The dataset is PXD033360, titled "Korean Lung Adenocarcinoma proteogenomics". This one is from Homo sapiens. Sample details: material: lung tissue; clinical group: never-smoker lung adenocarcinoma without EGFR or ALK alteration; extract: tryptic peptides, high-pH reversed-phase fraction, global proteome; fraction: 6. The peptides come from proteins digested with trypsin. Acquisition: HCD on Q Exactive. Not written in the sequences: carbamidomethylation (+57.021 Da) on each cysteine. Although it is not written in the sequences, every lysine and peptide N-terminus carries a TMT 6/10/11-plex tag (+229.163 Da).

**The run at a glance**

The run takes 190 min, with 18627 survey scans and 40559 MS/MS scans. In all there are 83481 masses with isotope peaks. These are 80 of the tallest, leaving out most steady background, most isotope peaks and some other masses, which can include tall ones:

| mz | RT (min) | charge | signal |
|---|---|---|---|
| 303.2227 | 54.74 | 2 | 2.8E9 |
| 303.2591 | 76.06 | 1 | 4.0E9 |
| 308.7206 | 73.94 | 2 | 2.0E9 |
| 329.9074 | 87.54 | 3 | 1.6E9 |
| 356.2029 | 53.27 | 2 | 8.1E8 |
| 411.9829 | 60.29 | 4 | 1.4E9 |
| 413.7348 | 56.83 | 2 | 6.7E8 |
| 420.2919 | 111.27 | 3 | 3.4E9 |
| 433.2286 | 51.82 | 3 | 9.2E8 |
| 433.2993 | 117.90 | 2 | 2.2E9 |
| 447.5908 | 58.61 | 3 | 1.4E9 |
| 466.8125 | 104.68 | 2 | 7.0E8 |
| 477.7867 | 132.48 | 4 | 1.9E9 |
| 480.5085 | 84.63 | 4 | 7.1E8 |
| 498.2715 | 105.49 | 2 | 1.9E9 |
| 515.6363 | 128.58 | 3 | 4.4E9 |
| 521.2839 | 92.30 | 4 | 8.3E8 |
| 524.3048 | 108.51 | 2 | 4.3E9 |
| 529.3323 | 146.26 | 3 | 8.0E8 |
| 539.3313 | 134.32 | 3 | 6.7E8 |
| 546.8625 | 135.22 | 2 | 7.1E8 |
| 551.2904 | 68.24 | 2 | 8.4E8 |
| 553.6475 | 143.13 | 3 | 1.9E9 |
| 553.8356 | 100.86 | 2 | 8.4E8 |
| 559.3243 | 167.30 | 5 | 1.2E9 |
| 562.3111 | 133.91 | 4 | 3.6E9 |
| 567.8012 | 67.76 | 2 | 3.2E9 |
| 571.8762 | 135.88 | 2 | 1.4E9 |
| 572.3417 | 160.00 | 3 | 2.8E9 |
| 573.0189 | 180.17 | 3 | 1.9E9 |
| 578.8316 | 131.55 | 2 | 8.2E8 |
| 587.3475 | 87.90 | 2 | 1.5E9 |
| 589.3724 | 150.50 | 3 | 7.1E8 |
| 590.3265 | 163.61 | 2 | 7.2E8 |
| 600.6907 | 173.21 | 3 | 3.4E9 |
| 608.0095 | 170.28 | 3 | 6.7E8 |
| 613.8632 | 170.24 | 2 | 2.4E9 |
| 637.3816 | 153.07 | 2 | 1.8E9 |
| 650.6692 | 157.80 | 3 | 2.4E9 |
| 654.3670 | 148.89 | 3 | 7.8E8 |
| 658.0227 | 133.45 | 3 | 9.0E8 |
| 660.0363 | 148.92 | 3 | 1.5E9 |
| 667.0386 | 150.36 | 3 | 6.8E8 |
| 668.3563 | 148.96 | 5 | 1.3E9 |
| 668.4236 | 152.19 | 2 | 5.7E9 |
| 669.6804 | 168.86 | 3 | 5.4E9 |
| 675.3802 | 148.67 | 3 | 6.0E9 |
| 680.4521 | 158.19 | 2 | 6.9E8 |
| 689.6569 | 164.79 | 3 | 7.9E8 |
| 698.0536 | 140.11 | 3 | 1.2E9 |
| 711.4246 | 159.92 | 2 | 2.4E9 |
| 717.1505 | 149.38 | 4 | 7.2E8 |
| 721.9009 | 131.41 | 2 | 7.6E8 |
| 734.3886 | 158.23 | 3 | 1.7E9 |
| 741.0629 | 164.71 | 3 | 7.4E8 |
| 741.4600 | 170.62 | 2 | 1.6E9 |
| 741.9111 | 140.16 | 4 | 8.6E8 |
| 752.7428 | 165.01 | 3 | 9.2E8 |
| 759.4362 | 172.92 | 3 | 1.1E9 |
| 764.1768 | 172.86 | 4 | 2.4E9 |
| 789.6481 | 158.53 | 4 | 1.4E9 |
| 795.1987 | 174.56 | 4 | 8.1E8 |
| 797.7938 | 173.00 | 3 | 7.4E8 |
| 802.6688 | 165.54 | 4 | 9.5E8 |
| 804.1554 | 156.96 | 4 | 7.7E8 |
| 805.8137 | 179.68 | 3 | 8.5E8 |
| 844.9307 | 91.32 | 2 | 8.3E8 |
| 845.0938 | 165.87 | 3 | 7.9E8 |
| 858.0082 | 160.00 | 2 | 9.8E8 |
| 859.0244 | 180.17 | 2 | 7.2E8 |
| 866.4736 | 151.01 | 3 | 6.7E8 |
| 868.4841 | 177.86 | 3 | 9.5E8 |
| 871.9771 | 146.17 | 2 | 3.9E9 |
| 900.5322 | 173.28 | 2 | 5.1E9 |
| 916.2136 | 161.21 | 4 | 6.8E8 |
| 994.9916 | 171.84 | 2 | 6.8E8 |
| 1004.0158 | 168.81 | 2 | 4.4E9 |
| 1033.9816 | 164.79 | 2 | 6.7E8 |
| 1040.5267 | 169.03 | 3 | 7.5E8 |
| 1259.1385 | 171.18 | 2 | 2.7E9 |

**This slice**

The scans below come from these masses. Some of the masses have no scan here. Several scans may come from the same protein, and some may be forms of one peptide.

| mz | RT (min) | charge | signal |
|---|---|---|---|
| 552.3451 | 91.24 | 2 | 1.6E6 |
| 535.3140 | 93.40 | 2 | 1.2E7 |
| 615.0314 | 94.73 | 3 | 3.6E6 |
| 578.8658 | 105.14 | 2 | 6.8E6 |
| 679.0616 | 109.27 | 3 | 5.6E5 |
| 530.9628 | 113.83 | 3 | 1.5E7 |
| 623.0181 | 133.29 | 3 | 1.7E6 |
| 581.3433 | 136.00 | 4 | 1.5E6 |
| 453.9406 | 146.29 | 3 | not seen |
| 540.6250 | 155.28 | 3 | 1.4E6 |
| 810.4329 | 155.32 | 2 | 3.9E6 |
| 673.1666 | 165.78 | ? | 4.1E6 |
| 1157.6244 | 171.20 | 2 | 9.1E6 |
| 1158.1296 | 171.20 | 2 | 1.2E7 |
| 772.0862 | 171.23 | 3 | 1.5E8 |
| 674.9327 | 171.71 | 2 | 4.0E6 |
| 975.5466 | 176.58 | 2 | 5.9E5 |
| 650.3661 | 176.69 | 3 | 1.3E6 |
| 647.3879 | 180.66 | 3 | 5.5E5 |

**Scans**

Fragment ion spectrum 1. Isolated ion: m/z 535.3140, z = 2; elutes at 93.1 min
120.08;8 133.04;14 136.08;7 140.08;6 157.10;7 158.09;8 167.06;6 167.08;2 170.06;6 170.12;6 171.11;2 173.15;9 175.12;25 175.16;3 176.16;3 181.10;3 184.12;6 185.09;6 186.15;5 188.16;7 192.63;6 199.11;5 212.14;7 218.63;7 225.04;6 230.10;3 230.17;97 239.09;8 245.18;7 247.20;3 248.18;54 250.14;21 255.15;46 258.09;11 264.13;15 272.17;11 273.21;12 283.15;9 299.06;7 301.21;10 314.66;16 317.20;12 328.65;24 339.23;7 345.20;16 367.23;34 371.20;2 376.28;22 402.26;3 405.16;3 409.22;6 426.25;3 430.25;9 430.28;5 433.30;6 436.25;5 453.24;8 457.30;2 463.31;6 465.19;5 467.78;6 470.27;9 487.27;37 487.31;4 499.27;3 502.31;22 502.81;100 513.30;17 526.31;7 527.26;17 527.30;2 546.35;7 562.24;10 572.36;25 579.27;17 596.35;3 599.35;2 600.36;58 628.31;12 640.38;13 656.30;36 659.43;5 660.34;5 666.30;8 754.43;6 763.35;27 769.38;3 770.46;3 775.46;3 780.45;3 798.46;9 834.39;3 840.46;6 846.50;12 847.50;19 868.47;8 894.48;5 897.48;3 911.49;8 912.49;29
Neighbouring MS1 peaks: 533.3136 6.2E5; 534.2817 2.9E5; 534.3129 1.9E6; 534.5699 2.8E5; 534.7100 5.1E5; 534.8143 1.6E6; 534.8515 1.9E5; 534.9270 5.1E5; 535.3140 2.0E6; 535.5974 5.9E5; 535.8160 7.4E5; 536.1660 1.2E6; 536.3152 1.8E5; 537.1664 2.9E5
Match: AEGIPTPR, probability 0.98
Source protein: Matrix-remodeling-associated protein 5 (MXRA5, Q9NR99)
Peak assignments: [(175.12, "y1"), (272.17, "y2"), (470.27, "y4"), (640.38, "y6"), (301.21, "b1"), (430.25, "b2"), (487.27, "b3"), (600.36, "b4"), (798.46, "b6"), (158.09, "y1-NH3"), (255.15, "y2-NH3"), (453.24, "y4-NH3"), (780.45, "b6-H2O"), (273.21, "a1"), (402.26, "a2"), (572.36, "a4"), (770.46, "a6"), (526.31, "p-H2O 2+"), (230.17, "cleaved tag")]

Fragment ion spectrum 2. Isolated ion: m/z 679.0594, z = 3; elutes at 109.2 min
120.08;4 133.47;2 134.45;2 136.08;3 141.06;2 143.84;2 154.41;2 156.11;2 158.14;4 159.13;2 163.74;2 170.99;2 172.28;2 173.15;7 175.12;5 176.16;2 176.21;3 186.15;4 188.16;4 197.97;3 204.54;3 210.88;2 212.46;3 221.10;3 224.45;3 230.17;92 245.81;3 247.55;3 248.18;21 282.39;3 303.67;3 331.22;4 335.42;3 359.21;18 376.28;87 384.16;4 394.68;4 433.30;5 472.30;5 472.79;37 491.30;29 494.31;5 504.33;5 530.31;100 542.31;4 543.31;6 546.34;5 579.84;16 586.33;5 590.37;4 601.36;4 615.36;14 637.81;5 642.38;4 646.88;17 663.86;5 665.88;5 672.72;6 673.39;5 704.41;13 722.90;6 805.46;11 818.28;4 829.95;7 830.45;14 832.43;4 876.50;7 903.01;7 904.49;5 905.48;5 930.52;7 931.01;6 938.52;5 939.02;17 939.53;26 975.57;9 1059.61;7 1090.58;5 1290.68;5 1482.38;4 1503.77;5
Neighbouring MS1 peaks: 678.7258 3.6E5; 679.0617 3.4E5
Match: EIKDDVATNVDK selected as M+1, probability 0.99
Source protein: Matrix-remodeling-associated protein 5 (MXRA5, Q9NR99)
Peak assignments: [(376.28, "y1"), (491.30, "y2"), (590.37, "y3"), (704.41, "y4"), (805.46, "y5"), (876.50, "y6"), (975.57, "y7"), (1090.58, "y8"), (359.21, "b1"), (472.30, "b2"), (472.79, "b4 2+"), (1059.61, "b5"), (530.31, "b5 2+"), (579.84, "b6 2+"), (615.36, "b7 2+"), (665.88, "b8 2+"), (722.90, "b9 2+"), (829.95, "b11 2+"), (331.22, "a1"), (672.72, "p-H2O 3+"), (230.17, "cleaved tag"), (830.45, "b11 2+ 13C")]

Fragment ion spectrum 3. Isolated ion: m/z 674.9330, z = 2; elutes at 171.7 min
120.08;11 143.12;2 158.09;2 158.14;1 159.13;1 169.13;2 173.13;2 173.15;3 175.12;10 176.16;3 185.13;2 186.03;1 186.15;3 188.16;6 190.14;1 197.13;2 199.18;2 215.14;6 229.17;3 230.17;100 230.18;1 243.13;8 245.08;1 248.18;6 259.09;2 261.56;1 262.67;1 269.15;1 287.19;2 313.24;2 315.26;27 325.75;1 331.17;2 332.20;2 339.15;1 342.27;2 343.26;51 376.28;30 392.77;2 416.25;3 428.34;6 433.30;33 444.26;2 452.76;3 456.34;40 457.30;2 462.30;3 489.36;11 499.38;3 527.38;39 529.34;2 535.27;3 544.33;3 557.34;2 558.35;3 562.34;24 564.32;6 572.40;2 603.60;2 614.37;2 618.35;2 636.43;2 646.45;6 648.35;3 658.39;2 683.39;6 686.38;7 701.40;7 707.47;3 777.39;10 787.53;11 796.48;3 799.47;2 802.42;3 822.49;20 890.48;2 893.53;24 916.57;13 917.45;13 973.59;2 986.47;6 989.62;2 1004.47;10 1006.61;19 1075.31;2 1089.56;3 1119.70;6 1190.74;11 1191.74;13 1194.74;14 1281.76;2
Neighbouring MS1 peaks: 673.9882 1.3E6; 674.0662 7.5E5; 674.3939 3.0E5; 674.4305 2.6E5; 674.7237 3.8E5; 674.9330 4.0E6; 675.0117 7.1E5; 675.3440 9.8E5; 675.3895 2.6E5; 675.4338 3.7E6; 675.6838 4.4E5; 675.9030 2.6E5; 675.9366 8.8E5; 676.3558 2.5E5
Match: LLAFLEGK, probability 0.99
Source protein: tRNA (32-2'-O)-methyltransferase regulator THADA (THADA, Q6YHU6)
Peak assignments: [(376.28, "y1"), (433.30, "y2"), (562.34, "y3"), (822.49, "y5"), (893.53, "y6"), (1006.61, "y7"), (343.26, "b1"), (456.34, "b2"), (527.38, "b3"), (787.53, "b5"), (916.57, "b6"), (973.59, "b7"), (544.33, "y3-H2O"), (315.26, "a1"), (428.34, "a2"), (499.38, "a3"), (185.13, "LA internal"), (215.14, "LE-CO internal"), (243.13, "LE internal"), (332.20, "LAF internal"), (120.08, "imm(F)"), (230.17, "cleaved tag")]

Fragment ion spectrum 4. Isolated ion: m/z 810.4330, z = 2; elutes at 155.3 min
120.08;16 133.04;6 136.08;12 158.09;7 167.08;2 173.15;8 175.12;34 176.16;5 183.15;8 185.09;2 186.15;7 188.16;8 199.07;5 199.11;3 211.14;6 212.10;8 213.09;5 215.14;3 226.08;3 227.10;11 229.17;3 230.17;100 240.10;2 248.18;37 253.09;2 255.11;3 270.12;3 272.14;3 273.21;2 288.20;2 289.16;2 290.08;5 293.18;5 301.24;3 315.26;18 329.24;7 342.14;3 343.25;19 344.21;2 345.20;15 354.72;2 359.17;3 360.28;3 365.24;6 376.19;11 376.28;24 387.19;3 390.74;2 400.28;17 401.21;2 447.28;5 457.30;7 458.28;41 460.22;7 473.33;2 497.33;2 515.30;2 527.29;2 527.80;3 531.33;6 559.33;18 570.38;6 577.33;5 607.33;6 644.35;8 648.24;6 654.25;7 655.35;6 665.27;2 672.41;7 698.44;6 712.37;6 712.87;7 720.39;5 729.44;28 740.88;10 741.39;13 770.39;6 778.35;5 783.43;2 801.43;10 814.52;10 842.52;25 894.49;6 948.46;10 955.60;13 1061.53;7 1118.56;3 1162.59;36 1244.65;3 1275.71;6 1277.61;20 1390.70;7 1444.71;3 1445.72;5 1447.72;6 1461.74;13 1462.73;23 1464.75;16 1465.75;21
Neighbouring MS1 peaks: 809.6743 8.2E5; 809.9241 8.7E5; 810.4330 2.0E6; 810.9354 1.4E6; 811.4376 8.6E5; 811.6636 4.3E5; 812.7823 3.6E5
Match: IDTLGLLCESNR, probability 0.99
Source protein: tRNA (32-2'-O)-methyltransferase regulator THADA (THADA, Q6YHU6)
Peak assignments: [(175.12, "y1"), (289.16, "y2"), (376.19, "y3"), (665.27, "y5"), (778.35, "y6"), (948.46, "y8"), (1061.53, "y9"), (1162.59, "y10"), (1277.61, "y11"), (343.25, "b1"), (458.28, "b2"), (559.33, "b3"), (672.41, "b4"), (729.44, "b5"), (842.52, "b6"), (955.60, "b7"), (158.09, "y1-NH3"), (272.14, "y2-NH3"), (359.17, "y3-NH3"), (648.24, "y5-NH3"), (315.26, "a1"), (531.33, "a3"), (814.52, "a6"), (801.43, "p-H2O 2+"), (387.19, "DTLG internal"), (133.04, "imm(C(cam))"), (230.17, "cleaved tag")]

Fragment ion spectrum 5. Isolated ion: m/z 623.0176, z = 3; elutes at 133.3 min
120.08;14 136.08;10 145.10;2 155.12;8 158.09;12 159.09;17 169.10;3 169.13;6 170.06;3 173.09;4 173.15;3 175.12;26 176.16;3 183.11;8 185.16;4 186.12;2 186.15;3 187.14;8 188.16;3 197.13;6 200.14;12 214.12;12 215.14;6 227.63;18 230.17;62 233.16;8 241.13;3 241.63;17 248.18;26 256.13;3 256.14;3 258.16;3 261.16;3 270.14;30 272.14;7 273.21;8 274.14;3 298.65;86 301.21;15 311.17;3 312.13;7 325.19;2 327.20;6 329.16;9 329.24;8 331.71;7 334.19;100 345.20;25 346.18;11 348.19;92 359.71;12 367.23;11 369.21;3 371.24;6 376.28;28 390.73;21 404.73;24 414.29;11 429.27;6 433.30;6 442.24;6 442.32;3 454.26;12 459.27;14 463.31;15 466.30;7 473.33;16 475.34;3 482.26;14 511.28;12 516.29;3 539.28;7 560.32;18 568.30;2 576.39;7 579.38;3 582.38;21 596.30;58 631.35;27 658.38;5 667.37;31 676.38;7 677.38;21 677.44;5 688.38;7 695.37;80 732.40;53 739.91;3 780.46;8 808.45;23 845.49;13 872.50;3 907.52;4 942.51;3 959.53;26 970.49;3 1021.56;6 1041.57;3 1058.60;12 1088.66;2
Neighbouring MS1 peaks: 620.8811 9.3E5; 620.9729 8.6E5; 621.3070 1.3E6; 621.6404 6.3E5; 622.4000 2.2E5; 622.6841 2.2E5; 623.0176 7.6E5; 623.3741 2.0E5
Match: DHGGVIVNITATLGNR selected as M+1, probability 0.99
Source protein: Peroxisomal 2,4-dienoyl-CoA reductase [(3E)-enoyl-CoA-producing] (DECR2, Q9NUI1)
Peak assignments: [(175.12, "y1"), (346.18, "y3"), (459.27, "y4"), (560.32, "y5"), (631.35, "y6"), (732.40, "y7"), (845.49, "y8"), (959.53, "y9"), (1058.60, "y10"), (345.20, "b1"), (482.26, "b2"), (241.63, "b2 2+"), (539.28, "b3"), (270.14, "b3 2+"), (596.30, "b4"), (298.65, "b4 2+"), (695.37, "b5"), (348.19, "b5 2+"), (808.45, "b6"), (404.73, "b6 2+"), (907.52, "b7"), (454.26, "b7 2+"), (1021.56, "b8"), (511.28, "b8 2+"), (158.09, "y1-NH3"), (272.14, "y2-NH3"), (329.16, "y3-NH3"), (442.24, "y4-NH3"), (942.51, "y9-NH3"), (1041.57, "y10-NH3"), (568.30, "a4"), (667.37, "a5"), (780.46, "a6"), (145.10, "TA-CO internal"), (173.09, "TA internal"), (186.12, "VN-CO internal"), (187.14, "IT-CO internal"), (197.13, "IT-H2O internal"), (214.12, "VN internal"), (215.14, "IT internal"), (256.13, "TAT-H2O internal"), (274.14, "TAT internal"), (327.20, "IVN internal"), (230.17, "cleaved tag")]

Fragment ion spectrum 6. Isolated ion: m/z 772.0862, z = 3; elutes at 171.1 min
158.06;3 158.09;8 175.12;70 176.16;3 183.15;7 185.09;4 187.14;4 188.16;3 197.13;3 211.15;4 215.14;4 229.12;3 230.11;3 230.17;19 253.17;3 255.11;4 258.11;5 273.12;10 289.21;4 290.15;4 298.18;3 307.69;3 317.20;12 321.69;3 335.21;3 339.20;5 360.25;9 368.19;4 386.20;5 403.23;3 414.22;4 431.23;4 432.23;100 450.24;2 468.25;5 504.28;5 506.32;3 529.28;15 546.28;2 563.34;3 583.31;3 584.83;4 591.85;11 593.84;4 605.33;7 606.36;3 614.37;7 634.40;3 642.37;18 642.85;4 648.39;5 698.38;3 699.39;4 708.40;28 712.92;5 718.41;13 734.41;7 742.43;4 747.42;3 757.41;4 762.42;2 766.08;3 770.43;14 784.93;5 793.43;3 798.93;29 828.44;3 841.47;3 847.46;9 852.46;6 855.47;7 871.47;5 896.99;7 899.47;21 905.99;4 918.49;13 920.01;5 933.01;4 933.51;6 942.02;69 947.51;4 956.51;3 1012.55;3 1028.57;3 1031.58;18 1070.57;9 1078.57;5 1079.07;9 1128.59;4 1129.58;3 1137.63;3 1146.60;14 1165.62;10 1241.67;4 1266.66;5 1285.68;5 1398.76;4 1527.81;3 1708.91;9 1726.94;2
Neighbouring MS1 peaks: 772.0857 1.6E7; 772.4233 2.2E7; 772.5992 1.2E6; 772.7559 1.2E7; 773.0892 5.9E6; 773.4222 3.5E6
Match: SDPIQEIRDLAEITTLDR, probability 0.99
Source protein: Endoplasmic reticulum resident protein 44 (ERP44, Q9BS26)
Peak assignments: [(175.12, "y1"), (290.15, "y2"), (403.23, "y3"), (504.28, "y4"), (605.33, "y5"), (718.41, "y6"), (847.46, "y7"), (918.49, "y8"), (1031.58, "y9"), (1146.60, "y10"), (708.40, "y12 2+"), (942.02, "y16 2+"), (317.20, "b1"), (432.23, "b2"), (529.28, "b3"), (642.37, "b4"), (770.43, "b5"), (899.47, "b6"), (1012.55, "b7"), (584.83, "b8 2+"), (734.41, "b11 2+"), (798.93, "b12 2+"), (855.47, "b13 2+"), (905.99, "b14 2+"), (956.51, "b15 2+"), (1070.57, "b17 2+"), (158.09, "y1-NH3"), (273.12, "y2-NH3"), (386.20, "y3-NH3"), (1128.59, "y10-H2O"), (1129.58, "y10-NH3"), (1285.68, "y11-NH3"), (642.85, "y11-H2O 2+"), (1398.76, "y12-NH3"), (699.39, "y12-H2O 2+"), (1527.81, "y13-NH3"), (828.44, "y14-NH3 2+"), (933.01, "y16-H2O 2+"), (933.51, "y16-NH3 2+"), (414.22, "b2-H2O"), (1266.66, "b9-NH3"), (896.99, "b14-H2O 2+"), (947.51, "b15-H2O 2+"), (289.21, "a1"), (614.37, "a4"), (742.43, "a5"), (871.47, "a6"), (766.08, "p-H2O 3+"), (183.15, "PI-CO internal"), (187.14, "IT-CO internal"), (197.13, "IT-H2O internal"), (211.15, "PI internal"), (215.14, "IT internal"), (229.12, "DL internal"), (230.11, "QE-CO internal"), (258.11, "QE internal"), (339.20, "PIQ internal"), (468.25, "PIQE internal"), (230.17, "cleaved tag")]

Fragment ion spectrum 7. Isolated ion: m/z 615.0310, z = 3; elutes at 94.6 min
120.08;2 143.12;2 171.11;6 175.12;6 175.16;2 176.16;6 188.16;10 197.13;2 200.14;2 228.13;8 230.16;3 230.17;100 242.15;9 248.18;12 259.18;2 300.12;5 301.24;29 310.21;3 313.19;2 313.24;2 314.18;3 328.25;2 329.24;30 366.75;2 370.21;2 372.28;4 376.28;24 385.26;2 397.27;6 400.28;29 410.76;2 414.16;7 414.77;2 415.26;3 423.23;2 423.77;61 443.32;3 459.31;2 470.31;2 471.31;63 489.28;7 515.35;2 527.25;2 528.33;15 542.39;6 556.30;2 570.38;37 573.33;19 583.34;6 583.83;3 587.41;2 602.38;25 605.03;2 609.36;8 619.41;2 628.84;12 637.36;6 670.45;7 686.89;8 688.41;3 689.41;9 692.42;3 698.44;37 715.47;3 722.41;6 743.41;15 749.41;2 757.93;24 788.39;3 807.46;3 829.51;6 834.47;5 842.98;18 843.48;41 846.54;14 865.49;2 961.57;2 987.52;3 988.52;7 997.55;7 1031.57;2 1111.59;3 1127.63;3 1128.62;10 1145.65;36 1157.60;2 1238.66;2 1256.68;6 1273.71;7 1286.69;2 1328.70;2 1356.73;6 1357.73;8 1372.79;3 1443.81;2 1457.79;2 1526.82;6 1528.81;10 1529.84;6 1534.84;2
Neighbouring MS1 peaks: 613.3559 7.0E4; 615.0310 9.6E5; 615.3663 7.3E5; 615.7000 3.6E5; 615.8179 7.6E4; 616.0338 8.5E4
Match: VAAVQPSDNISRK, probability 0.99
Source protein: Pleckstrin homology domain-containing family A member 6 (PLEKHA6, Q9Y2H5)
Peak assignments: [(376.28, "y1"), (619.41, "y3"), (310.21, "y3 2+"), (366.75, "y4 2+"), (846.54, "y5"), (423.77, "y5 2+"), (961.57, "y6"), (1145.65, "y8"), (573.33, "y8 2+"), (1273.71, "y9"), (637.36, "y9 2+"), (686.89, "y10 2+"), (1443.81, "y11"), (722.41, "y11 2+"), (757.93, "y12 2+"), (329.24, "b1"), (400.28, "b2"), (471.31, "b3"), (570.38, "b4"), (698.44, "b5"), (997.55, "b8"), (1111.59, "b9"), (515.35, "y2-NH3"), (602.38, "y3-NH3"), (715.47, "y4-NH3"), (829.51, "y5-NH3"), (414.77, "y5-H2O 2+"), (415.26, "y5-NH3 2+"), (1031.57, "y7-NH3"), (1127.63, "y8-H2O"), (1128.62, "y8-NH3"), (1256.68, "y9-NH3"), (628.84, "y9-NH3 2+"), (749.41, "y12-NH3 2+"), (301.24, "a1"), (372.28, "a2"), (443.32, "a3"), (542.39, "a4"), (670.45, "a5"), (609.36, "p-NH3 3+"), (143.12, "AV-CO internal"), (171.11, "AV internal"), (200.14, "VQ-CO internal"), (228.13, "VQ internal"), (242.15, "AAV internal"), (300.12, "PSD internal"), (370.21, "AAVQ internal"), (414.16, "PSDN internal"), (527.25, "PSDNI internal"), (230.17, "cleaved tag")]

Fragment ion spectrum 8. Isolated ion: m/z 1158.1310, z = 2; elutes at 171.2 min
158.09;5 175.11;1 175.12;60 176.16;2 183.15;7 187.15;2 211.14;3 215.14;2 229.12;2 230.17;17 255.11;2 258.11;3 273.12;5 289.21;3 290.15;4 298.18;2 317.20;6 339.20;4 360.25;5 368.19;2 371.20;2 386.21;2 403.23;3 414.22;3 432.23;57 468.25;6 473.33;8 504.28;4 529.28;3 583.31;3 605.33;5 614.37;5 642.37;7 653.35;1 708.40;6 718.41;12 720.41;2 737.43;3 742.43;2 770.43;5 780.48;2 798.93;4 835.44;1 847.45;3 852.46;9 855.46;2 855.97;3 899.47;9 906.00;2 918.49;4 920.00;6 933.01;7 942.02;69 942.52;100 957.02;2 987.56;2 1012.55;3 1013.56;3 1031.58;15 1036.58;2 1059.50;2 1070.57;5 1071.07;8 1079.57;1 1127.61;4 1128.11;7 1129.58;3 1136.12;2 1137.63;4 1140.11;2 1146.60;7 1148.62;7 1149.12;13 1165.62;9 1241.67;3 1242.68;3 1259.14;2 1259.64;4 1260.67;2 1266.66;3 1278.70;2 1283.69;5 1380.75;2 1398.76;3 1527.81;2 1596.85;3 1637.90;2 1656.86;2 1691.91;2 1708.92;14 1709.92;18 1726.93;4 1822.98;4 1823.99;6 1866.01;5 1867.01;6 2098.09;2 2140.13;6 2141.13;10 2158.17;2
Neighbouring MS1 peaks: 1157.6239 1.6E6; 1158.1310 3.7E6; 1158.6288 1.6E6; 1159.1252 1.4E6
Match: SDPIQEIRDLAEITTLDR selected as M+1, probability 0.99
Source protein: Endoplasmic reticulum resident protein 44 (ERP44, Q9BS26)
Peak assignments: [(175.12, "y1"), (290.15, "y2"), (403.23, "y3"), (504.28, "y4"), (605.33, "y5"), (718.41, "y6"), (847.45, "y7"), (918.49, "y8"), (1031.58, "y9"), (1146.60, "y10"), (708.40, "y12 2+"), (942.02, "y16 2+"), (317.20, "b1"), (432.23, "b2"), (529.28, "b3"), (642.37, "b4"), (770.43, "b5"), (899.47, "b6"), (1012.55, "b7"), (1283.69, "b9"), (1596.85, "b12"), (798.93, "b12 2+"), (1709.92, "b13"), (855.46, "b13 2+"), (906.00, "b14 2+"), (2140.13, "b17"), (1070.57, "b17 2+"), (158.09, "y1-NH3"), (273.12, "y2-NH3"), (386.21, "y3-NH3"), (1013.56, "y9-H2O"), (1129.58, "y10-NH3"), (1398.76, "y12-NH3"), (1527.81, "y13-NH3"), (1866.01, "y16-NH3"), (933.01, "y16-H2O 2+"), (414.22, "b2-H2O"), (1266.66, "b9-NH3"), (1691.91, "b13-H2O"), (289.21, "a1"), (614.37, "a4"), (742.43, "a5"), (1148.62, "p-H2O 2+"), (1149.12, "p-NH3 2+"), (183.15, "PI-CO internal"), (187.15, "IT-CO internal"), (211.14, "PI internal"), (215.14, "IT internal"), (229.12, "DL internal"), (258.11, "QE internal"), (339.20, "PIQ internal"), (371.20, "IQE internal"), (468.25, "PIQE internal"), (737.43, "PIQEIR internal"), (230.17, "cleaved tag"), (855.97, "b13 2+ 13C"), (942.52, "y16 2+ 13C"), (1071.07, "b17 2+ 13C"), (1867.01, "y16-NH3 13C"), (2141.13, "b17 13C")]

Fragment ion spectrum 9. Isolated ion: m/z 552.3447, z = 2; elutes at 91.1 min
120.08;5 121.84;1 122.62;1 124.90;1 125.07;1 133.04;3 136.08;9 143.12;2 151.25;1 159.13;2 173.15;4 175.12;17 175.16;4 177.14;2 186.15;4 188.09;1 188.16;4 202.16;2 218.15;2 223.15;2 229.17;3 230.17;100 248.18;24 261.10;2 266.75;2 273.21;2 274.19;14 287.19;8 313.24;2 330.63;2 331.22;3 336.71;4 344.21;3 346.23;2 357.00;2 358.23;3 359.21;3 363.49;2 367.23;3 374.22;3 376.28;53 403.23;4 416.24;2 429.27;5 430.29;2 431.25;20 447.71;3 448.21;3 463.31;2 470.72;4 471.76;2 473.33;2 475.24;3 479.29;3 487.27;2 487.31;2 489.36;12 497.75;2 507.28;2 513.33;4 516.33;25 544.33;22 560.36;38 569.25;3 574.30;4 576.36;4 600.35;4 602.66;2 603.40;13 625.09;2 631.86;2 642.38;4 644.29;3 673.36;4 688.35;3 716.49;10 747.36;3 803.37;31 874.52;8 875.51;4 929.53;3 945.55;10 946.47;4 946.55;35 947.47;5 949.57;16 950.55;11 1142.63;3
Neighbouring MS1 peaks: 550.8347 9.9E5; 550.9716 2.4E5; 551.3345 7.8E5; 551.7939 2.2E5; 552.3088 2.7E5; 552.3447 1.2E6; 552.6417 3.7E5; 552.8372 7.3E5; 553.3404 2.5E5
Match: GSGLPSK, probability 0.55
Source protein: Matrix-remodeling-associated protein 5 (MXRA5, Q9NR99), if the peptide is right
Peak assignments: [(376.28, "y1"), (463.31, "y2"), (560.36, "y3"), (287.19, "b1"), (374.22, "b2"), (431.25, "b3"), (544.33, "b4"), (346.23, "a2"), (516.33, "a4"), (230.17, "cleaved tag")]

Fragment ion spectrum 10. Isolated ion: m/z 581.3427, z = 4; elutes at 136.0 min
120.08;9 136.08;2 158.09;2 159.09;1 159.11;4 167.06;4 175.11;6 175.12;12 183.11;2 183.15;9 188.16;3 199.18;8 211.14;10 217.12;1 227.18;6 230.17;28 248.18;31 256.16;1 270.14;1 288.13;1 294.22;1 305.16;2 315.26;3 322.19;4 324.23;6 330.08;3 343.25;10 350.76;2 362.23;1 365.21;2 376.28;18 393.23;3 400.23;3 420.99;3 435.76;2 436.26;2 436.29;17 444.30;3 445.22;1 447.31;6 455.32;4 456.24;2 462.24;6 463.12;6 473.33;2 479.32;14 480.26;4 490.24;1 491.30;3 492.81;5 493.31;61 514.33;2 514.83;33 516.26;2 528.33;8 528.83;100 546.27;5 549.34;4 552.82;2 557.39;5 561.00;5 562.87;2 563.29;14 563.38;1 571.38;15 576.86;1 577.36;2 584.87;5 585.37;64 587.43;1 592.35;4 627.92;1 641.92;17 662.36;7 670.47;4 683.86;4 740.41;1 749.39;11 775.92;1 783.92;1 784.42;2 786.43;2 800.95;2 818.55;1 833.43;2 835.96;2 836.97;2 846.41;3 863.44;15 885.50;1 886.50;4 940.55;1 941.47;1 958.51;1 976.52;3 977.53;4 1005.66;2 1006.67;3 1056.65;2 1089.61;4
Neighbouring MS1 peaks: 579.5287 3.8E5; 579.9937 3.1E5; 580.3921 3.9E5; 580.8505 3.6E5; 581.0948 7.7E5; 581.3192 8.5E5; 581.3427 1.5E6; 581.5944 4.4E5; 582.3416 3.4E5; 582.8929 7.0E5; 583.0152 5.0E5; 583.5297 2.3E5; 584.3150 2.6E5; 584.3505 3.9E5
Match: KLGNNALLLNSVM(ox)SAFR, probability 0.90
Source protein: VPS35 endosomal protein-sorting factor-like (VPS35L, Q7Z3J2)
Peak assignments: [(175.12, "y1"), (322.19, "y2"), (393.23, "y3"), (480.26, "y4"), (587.43, "b1"), (294.22, "b1 2+"), (350.76, "b2 2+"), (436.29, "b4 2+"), (493.31, "b5 2+"), (1056.65, "b6"), (528.83, "b6 2+"), (585.37, "b7 2+"), (641.92, "b8 2+"), (158.09, "y1-NH3"), (305.16, "y2-NH3"), (462.24, "y4-H2O"), (563.29, "y5-CH4SO"), (662.36, "y6-CH4SO"), (749.39, "y7-CH4SO"), (863.44, "y8-CH4SO"), (976.52, "y9-CH4SO"), (1089.61, "y10-CH4SO"), (576.86, "b7-NH3 2+"), (199.18, "LL-CO internal"), (227.18, "LL internal"), (120.08, "imm(F)"), (230.17, "cleaved tag"), (577.36, "b7-NH3 2+ 13C"), (977.53, "y9-CH4SO 13C")]

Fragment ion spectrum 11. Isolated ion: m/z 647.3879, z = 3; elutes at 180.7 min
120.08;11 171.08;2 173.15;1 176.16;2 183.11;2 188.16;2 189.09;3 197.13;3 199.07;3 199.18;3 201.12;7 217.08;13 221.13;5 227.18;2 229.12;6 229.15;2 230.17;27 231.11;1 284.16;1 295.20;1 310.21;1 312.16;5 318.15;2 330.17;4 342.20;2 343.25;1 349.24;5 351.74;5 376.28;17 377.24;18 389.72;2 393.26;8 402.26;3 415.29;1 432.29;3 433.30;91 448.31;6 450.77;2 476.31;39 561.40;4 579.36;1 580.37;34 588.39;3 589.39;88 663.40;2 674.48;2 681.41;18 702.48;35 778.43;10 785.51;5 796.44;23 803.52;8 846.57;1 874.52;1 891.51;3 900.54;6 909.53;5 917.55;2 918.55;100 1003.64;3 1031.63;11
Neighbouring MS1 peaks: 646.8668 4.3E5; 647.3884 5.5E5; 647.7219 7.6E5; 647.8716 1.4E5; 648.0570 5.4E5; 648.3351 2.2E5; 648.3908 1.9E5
Match: FVLITDILDTFGK, probability 0.99
Source protein: VPS35 endosomal protein-sorting factor-like (VPS35L, Q7Z3J2)
Peak assignments: [(376.28, "y1"), (433.30, "y2"), (580.37, "y3"), (681.41, "y4"), (796.44, "y5"), (909.53, "y6"), (377.24, "b1"), (476.31, "b2"), (589.39, "b3"), (702.48, "b4"), (803.52, "b5"), (918.55, "b6"), (1031.63, "b7"), (415.29, "y2-H2O"), (663.40, "y4-H2O"), (778.43, "y5-H2O"), (389.72, "y5-H2O 2+"), (891.51, "y6-H2O"), (785.51, "b5-H2O"), (900.54, "b6-H2O"), (349.24, "a1"), (448.31, "a2"), (561.40, "a3"), (674.48, "a4"), (1003.64, "a7"), (189.09, "TD-CO internal"), (199.07, "TD-H2O internal"), (199.18, "LI-CO internal"), (201.12, "DI-CO internal"), (217.08, "TD internal"), (227.18, "LI internal"), (229.12, "DI internal"), (312.16, "ITD-H2O internal"), (330.17, "ITD internal"), (342.20, "DIL internal"), (120.08, "imm(F)"), (230.17, "cleaved tag")]

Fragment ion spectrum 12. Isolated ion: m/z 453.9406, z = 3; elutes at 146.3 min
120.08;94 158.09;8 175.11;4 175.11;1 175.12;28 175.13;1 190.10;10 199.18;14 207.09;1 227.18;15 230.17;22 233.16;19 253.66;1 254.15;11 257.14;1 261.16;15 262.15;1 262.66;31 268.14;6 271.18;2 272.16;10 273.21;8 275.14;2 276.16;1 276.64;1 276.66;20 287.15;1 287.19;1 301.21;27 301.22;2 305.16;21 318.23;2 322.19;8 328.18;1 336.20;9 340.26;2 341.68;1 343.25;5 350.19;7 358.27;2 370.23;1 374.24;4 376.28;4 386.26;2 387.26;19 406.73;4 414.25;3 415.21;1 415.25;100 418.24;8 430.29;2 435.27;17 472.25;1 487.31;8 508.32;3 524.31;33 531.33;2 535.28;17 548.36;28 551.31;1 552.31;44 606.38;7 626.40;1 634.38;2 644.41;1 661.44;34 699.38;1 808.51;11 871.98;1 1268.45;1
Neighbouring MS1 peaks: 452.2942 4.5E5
Match: ANHFLILFR, probability 0.99
Source protein: Calmodulin-regulated spectrin-associated protein 3 (CAMSAP3, Q9P1Y5)
Peak assignments: [(175.12, "y1"), (322.19, "y2"), (435.27, "y3"), (548.36, "y4"), (661.44, "y5"), (808.51, "y6"), (301.21, "b1"), (415.25, "b2"), (552.31, "b3"), (276.66, "b3 2+"), (699.38, "b4"), (350.19, "b4 2+"), (406.73, "b5 2+"), (158.09, "y1-NH3"), (305.16, "y2-NH3"), (418.24, "y3-NH3"), (531.33, "y4-NH3"), (644.41, "y5-NH3"), (535.28, "b3-NH3"), (268.14, "b3-NH3 2+"), (341.68, "b4-NH3 2+"), (273.21, "a1"), (387.26, "a2"), (524.31, "a3"), (199.18, "LI-CO internal"), (227.18, "LI internal"), (233.16, "FL-CO internal"), (261.16, "FL internal"), (340.26, "LIL internal"), (374.24, "FLI internal"), (120.08, "imm(F)"), (230.17, "cleaved tag")]

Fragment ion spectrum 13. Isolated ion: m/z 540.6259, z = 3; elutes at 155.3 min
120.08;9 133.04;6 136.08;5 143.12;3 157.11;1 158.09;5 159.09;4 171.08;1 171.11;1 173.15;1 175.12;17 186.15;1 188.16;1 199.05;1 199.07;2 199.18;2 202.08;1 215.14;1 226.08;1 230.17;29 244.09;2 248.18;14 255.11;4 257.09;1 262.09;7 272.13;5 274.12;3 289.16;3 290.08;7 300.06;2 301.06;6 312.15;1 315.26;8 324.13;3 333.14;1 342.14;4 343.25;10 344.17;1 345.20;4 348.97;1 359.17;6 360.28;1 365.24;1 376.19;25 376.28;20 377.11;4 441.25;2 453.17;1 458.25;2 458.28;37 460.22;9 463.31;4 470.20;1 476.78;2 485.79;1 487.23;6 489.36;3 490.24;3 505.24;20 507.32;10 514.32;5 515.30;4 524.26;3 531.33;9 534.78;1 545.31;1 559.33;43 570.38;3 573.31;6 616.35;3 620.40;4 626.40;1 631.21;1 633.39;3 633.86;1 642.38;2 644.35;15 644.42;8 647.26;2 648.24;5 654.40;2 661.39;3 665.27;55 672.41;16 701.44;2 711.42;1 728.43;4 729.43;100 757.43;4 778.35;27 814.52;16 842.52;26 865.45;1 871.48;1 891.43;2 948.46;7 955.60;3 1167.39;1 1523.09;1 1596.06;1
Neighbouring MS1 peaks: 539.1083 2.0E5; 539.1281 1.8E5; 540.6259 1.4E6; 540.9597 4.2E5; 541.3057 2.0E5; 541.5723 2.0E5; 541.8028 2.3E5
Same neutral mass as scan 4, in a different charge state and at about the same time. Shared peaks include scan 4's b6, b7, y1, y2, y3, y5, y6 and y8.
Match: IDTLGLLCESNR, probability 0.99
Source protein: tRNA (32-2'-O)-methyltransferase regulator THADA (THADA, Q6YHU6)
Peak assignments: [(175.12, "y1"), (289.16, "y2"), (376.19, "y3"), (505.24, "y4"), (665.27, "y5"), (333.14, "y5 2+"), (778.35, "y6"), (891.43, "y7"), (948.46, "y8"), (343.25, "b1"), (458.28, "b2"), (559.33, "b3"), (672.41, "b4"), (729.43, "b5"), (842.52, "b6"), (955.60, "b7"), (157.11, "y1-H2O"), (158.09, "y1-NH3"), (272.13, "y2-NH3"), (359.17, "y3-NH3"), (487.23, "y4-H2O"), (647.26, "y5-H2O"), (648.24, "y5-NH3"), (324.13, "y5-H2O 2+"), (711.42, "b5-H2O"), (315.26, "a1"), (531.33, "a3"), (644.42, "a4"), (701.44, "a5"), (814.52, "a6"), (143.12, "LG-CO internal"), (171.11, "LG internal"), (202.08, "SN internal"), (215.14, "TL internal"), (262.09, "CE-CO internal"), (274.12, "LC internal"), (290.08, "CE internal"), (377.11, "CES internal"), (133.04, "imm(C(cam))"), (230.17, "cleaved tag")]

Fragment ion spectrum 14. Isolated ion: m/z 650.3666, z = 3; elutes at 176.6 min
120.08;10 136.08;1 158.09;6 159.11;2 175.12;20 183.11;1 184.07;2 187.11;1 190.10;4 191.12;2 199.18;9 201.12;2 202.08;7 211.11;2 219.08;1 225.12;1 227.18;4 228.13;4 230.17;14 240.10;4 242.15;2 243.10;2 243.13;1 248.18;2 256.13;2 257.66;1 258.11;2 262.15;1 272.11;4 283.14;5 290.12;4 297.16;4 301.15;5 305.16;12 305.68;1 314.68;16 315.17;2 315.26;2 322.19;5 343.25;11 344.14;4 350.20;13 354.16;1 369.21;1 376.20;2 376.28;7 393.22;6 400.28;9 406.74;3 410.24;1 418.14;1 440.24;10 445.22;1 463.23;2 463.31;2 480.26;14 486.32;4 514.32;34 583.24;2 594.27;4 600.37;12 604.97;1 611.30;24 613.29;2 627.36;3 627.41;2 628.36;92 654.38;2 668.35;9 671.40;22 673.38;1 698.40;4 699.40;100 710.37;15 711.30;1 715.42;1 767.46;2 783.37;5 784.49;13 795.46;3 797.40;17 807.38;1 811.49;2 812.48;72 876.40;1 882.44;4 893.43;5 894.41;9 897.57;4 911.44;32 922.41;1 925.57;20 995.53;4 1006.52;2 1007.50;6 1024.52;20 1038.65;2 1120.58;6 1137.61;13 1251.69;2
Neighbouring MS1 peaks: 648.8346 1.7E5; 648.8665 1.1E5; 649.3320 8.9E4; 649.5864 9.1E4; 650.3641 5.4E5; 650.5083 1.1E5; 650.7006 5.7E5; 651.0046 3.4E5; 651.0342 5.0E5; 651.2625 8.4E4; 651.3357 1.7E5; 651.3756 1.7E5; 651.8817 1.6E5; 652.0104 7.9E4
Compared with scan 10, this peptide measures about 373.26 Da lighter. The peaks in common include that scan's y1, y2, y3 and y4.
Match: LGNNALLLNSVMSAFR, probability 0.99
Source protein: VPS35 endosomal protein-sorting factor-like (VPS35L, Q7Z3J2)
Peak assignments: [(175.12, "y1"), (322.19, "y2"), (393.22, "y3"), (480.26, "y4"), (611.30, "y5"), (710.37, "y6"), (797.40, "y7"), (911.44, "y8"), (1024.52, "y9"), (1137.61, "y10"), (343.25, "b1"), (400.28, "b2"), (514.32, "b3"), (628.36, "b4"), (699.40, "b5"), (812.48, "b6"), (925.57, "b7"), (1038.65, "b8"), (158.09, "y1-NH3"), (305.16, "y2-NH3"), (376.20, "y3-NH3"), (463.23, "y4-NH3"), (594.27, "y5-NH3"), (893.43, "y8-H2O"), (894.41, "y8-NH3"), (1006.52, "y9-H2O"), (1007.50, "y9-NH3"), (1120.58, "y10-NH3"), (795.46, "b6-NH3"), (315.26, "a1"), (486.32, "a3"), (600.37, "a4"), (671.40, "a5"), (784.49, "a6"), (897.57, "a7"), (159.11, "SV-CO internal"), (184.07, "NS-H2O internal"), (187.11, "SV internal"), (199.18, "LL-CO internal"), (202.08, "NS internal"), (219.08, "MS internal"), (227.18, "LL internal"), (228.13, "LN internal"), (272.11, "MSA-H2O internal"), (283.14, "NSV-H2O internal"), (290.12, "MSA internal"), (297.16, "LNS-H2O internal"), (301.15, "NSV internal"), (315.17, "LNS internal"), (120.08, "imm(F)"), (230.17, "cleaved tag")]

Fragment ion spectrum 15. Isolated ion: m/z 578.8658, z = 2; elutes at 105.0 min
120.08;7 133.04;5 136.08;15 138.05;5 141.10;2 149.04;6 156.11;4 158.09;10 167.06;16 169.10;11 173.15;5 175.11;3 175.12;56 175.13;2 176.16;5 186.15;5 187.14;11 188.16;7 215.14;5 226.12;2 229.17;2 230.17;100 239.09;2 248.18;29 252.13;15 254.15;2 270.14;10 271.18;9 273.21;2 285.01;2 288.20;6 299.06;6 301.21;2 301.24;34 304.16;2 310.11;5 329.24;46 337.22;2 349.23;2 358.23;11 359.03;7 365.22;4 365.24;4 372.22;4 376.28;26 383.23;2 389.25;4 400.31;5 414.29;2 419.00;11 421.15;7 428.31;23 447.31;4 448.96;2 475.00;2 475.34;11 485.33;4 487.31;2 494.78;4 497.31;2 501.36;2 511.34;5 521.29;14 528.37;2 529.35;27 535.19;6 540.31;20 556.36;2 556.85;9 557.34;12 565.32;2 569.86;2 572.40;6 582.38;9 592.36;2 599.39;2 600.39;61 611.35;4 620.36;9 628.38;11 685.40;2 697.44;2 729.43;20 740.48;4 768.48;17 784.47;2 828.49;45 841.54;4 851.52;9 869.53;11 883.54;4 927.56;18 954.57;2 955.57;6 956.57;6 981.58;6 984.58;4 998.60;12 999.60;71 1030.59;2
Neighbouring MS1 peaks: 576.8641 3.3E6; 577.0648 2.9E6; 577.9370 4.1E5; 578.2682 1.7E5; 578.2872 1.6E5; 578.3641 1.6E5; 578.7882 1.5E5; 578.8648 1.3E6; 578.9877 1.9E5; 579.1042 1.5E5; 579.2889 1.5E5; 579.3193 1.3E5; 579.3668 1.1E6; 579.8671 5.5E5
Match: VVTAPATIR, probability 0.99
Source protein: Matrix-remodeling-associated protein 5 (MXRA5, Q9NR99)
Peak assignments: [(175.12, "y1"), (288.20, "y2"), (389.25, "y3"), (557.34, "y5"), (628.38, "y6"), (729.43, "y7"), (365.22, "y7 2+"), (828.49, "y8"), (329.24, "b1"), (428.31, "b2"), (529.35, "b3"), (600.39, "b4"), (697.44, "b5"), (768.48, "b6"), (869.53, "b7"), (158.09, "y1-NH3"), (271.18, "y2-NH3"), (372.22, "y3-NH3"), (540.31, "y5-NH3"), (611.35, "y6-NH3"), (511.34, "b3-H2O"), (582.38, "b4-H2O"), (851.52, "b7-H2O"), (301.24, "a1"), (400.31, "a2"), (501.36, "a3"), (572.40, "a4"), (740.48, "a6"), (841.54, "a7"), (569.86, "p-H2O 2+"), (141.10, "AP-CO internal"), (169.10, "AP internal"), (187.14, "TI-CO internal"), (215.14, "TI internal"), (252.13, "TAP-H2O internal"), (270.14, "TAP internal"), (383.23, "PATI internal"), (230.17, "cleaved tag")]

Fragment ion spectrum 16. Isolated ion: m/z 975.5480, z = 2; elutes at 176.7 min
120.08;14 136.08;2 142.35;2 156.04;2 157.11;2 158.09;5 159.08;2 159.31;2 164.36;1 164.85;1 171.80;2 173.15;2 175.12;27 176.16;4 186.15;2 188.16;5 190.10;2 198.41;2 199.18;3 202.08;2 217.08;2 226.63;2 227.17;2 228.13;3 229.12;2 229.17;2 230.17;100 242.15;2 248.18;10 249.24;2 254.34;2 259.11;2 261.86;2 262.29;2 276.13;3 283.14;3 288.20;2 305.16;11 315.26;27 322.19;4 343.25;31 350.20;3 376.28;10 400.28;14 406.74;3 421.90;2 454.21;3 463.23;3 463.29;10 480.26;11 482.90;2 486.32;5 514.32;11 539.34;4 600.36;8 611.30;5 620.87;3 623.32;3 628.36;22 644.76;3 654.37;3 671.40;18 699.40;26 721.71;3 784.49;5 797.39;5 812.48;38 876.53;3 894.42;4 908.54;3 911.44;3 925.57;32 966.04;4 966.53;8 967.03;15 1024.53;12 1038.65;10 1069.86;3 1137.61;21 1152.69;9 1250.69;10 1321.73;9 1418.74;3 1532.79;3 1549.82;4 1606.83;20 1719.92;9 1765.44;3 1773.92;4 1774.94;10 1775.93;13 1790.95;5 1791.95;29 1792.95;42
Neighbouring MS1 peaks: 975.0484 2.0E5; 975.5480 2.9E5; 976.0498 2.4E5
Match: LGNNALLLNSVMSAFR selected as M+1, probability 0.99
Source protein: VPS35 endosomal protein-sorting factor-like (VPS35L, Q7Z3J2)
Peak assignments: [(175.12, "y1"), (322.19, "y2"), (480.26, "y4"), (611.30, "y5"), (797.39, "y7"), (911.44, "y8"), (1024.53, "y9"), (1137.61, "y10"), (1250.69, "y11"), (1321.73, "y12"), (1549.82, "y14"), (1606.83, "y15"), (343.25, "b1"), (400.28, "b2"), (514.32, "b3"), (628.36, "b4"), (699.40, "b5"), (812.48, "b6"), (925.57, "b7"), (1038.65, "b8"), (1152.69, "b9"), (157.11, "y1-H2O"), (158.09, "y1-NH3"), (305.16, "y2-NH3"), (463.23, "y4-NH3"), (894.42, "y8-NH3"), (1418.74, "y13-NH3"), (1532.79, "y14-NH3"), (908.54, "b7-NH3"), (315.26, "a1"), (486.32, "a3"), (600.36, "a4"), (671.40, "a5"), (784.49, "a6"), (966.04, "p-H2O 2+"), (966.53, "p-NH3 2+"), (159.08, "SA internal"), (199.18, "LL-CO internal"), (202.08, "NS internal"), (227.17, "LL internal"), (228.13, "LN internal"), (120.08, "imm(F)"), (230.17, "cleaved tag"), (967.03, "p-NH3 2+ 13C")]

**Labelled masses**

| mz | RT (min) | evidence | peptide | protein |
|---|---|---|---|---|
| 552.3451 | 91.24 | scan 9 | GSGLPSK (uncertain) | MXRA5, if the peptide is right |
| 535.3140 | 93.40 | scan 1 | AEGIPTPR | MXRA5 |
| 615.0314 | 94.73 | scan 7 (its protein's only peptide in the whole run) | VAAVQPSDNISRK | PLEKHA6 (rests on one peptide) |
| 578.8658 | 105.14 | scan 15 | VVTAPATIR | MXRA5 |
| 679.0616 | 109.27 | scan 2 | EIKDDVATNVDK selected as M+1 | MXRA5 |
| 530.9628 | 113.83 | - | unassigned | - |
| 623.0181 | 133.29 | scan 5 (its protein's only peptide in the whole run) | DHGGVIVNITATLGNR selected as M+1 | DECR2 (rests on one peptide) |
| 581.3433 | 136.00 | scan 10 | KLGNNALLLNSVM(ox)SAFR | VPS35L |
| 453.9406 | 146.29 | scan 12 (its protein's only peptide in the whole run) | ANHFLILFR | CAMSAP3 (rests on one peptide) |
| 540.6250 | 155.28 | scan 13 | IDTLGLLCESNR | THADA |
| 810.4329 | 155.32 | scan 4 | IDTLGLLCESNR | THADA |
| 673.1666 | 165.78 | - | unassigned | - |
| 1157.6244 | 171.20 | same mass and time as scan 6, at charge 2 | SDPIQEIRDLAEITTLDR | ERP44 |
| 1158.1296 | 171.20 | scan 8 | SDPIQEIRDLAEITTLDR selected as M+1 | ERP44 |
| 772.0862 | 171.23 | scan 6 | SDPIQEIRDLAEITTLDR | ERP44 |
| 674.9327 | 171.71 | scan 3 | LLAFLEGK | THADA |
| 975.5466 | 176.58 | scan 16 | LGNNALLLNSVMSAFR selected as M+1 | VPS35L |
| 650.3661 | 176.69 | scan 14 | LGNNALLLNSVMSAFR | VPS35L |
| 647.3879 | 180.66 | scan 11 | FVLITDILDTFGK | VPS35L |

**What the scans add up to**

- Scans 1, 2 and 15: 3 peptides of Matrix-remodeling-associated protein 5 (MXRA5, Q9NR99). These scans cover residues 1325-1336, 2341-2349 and 2468-2475 of its 2828 residues. Scan 9 may belong here too.
- Scans 3, 4 and 13: 2 peptides of tRNA (32-2'-O)-methyltransferase regulator THADA (THADA, Q6YHU6). These scans cover residues 639-650 and 1917-1924 of its 1953 residues.
- Scans 10, 11, 14 and 16: 3 peptides of VPS35 endosomal protein-sorting factor-like (VPS35L, Q7Z3J2). These scans cover residues 231-243 and 420-436 of its 963 residues.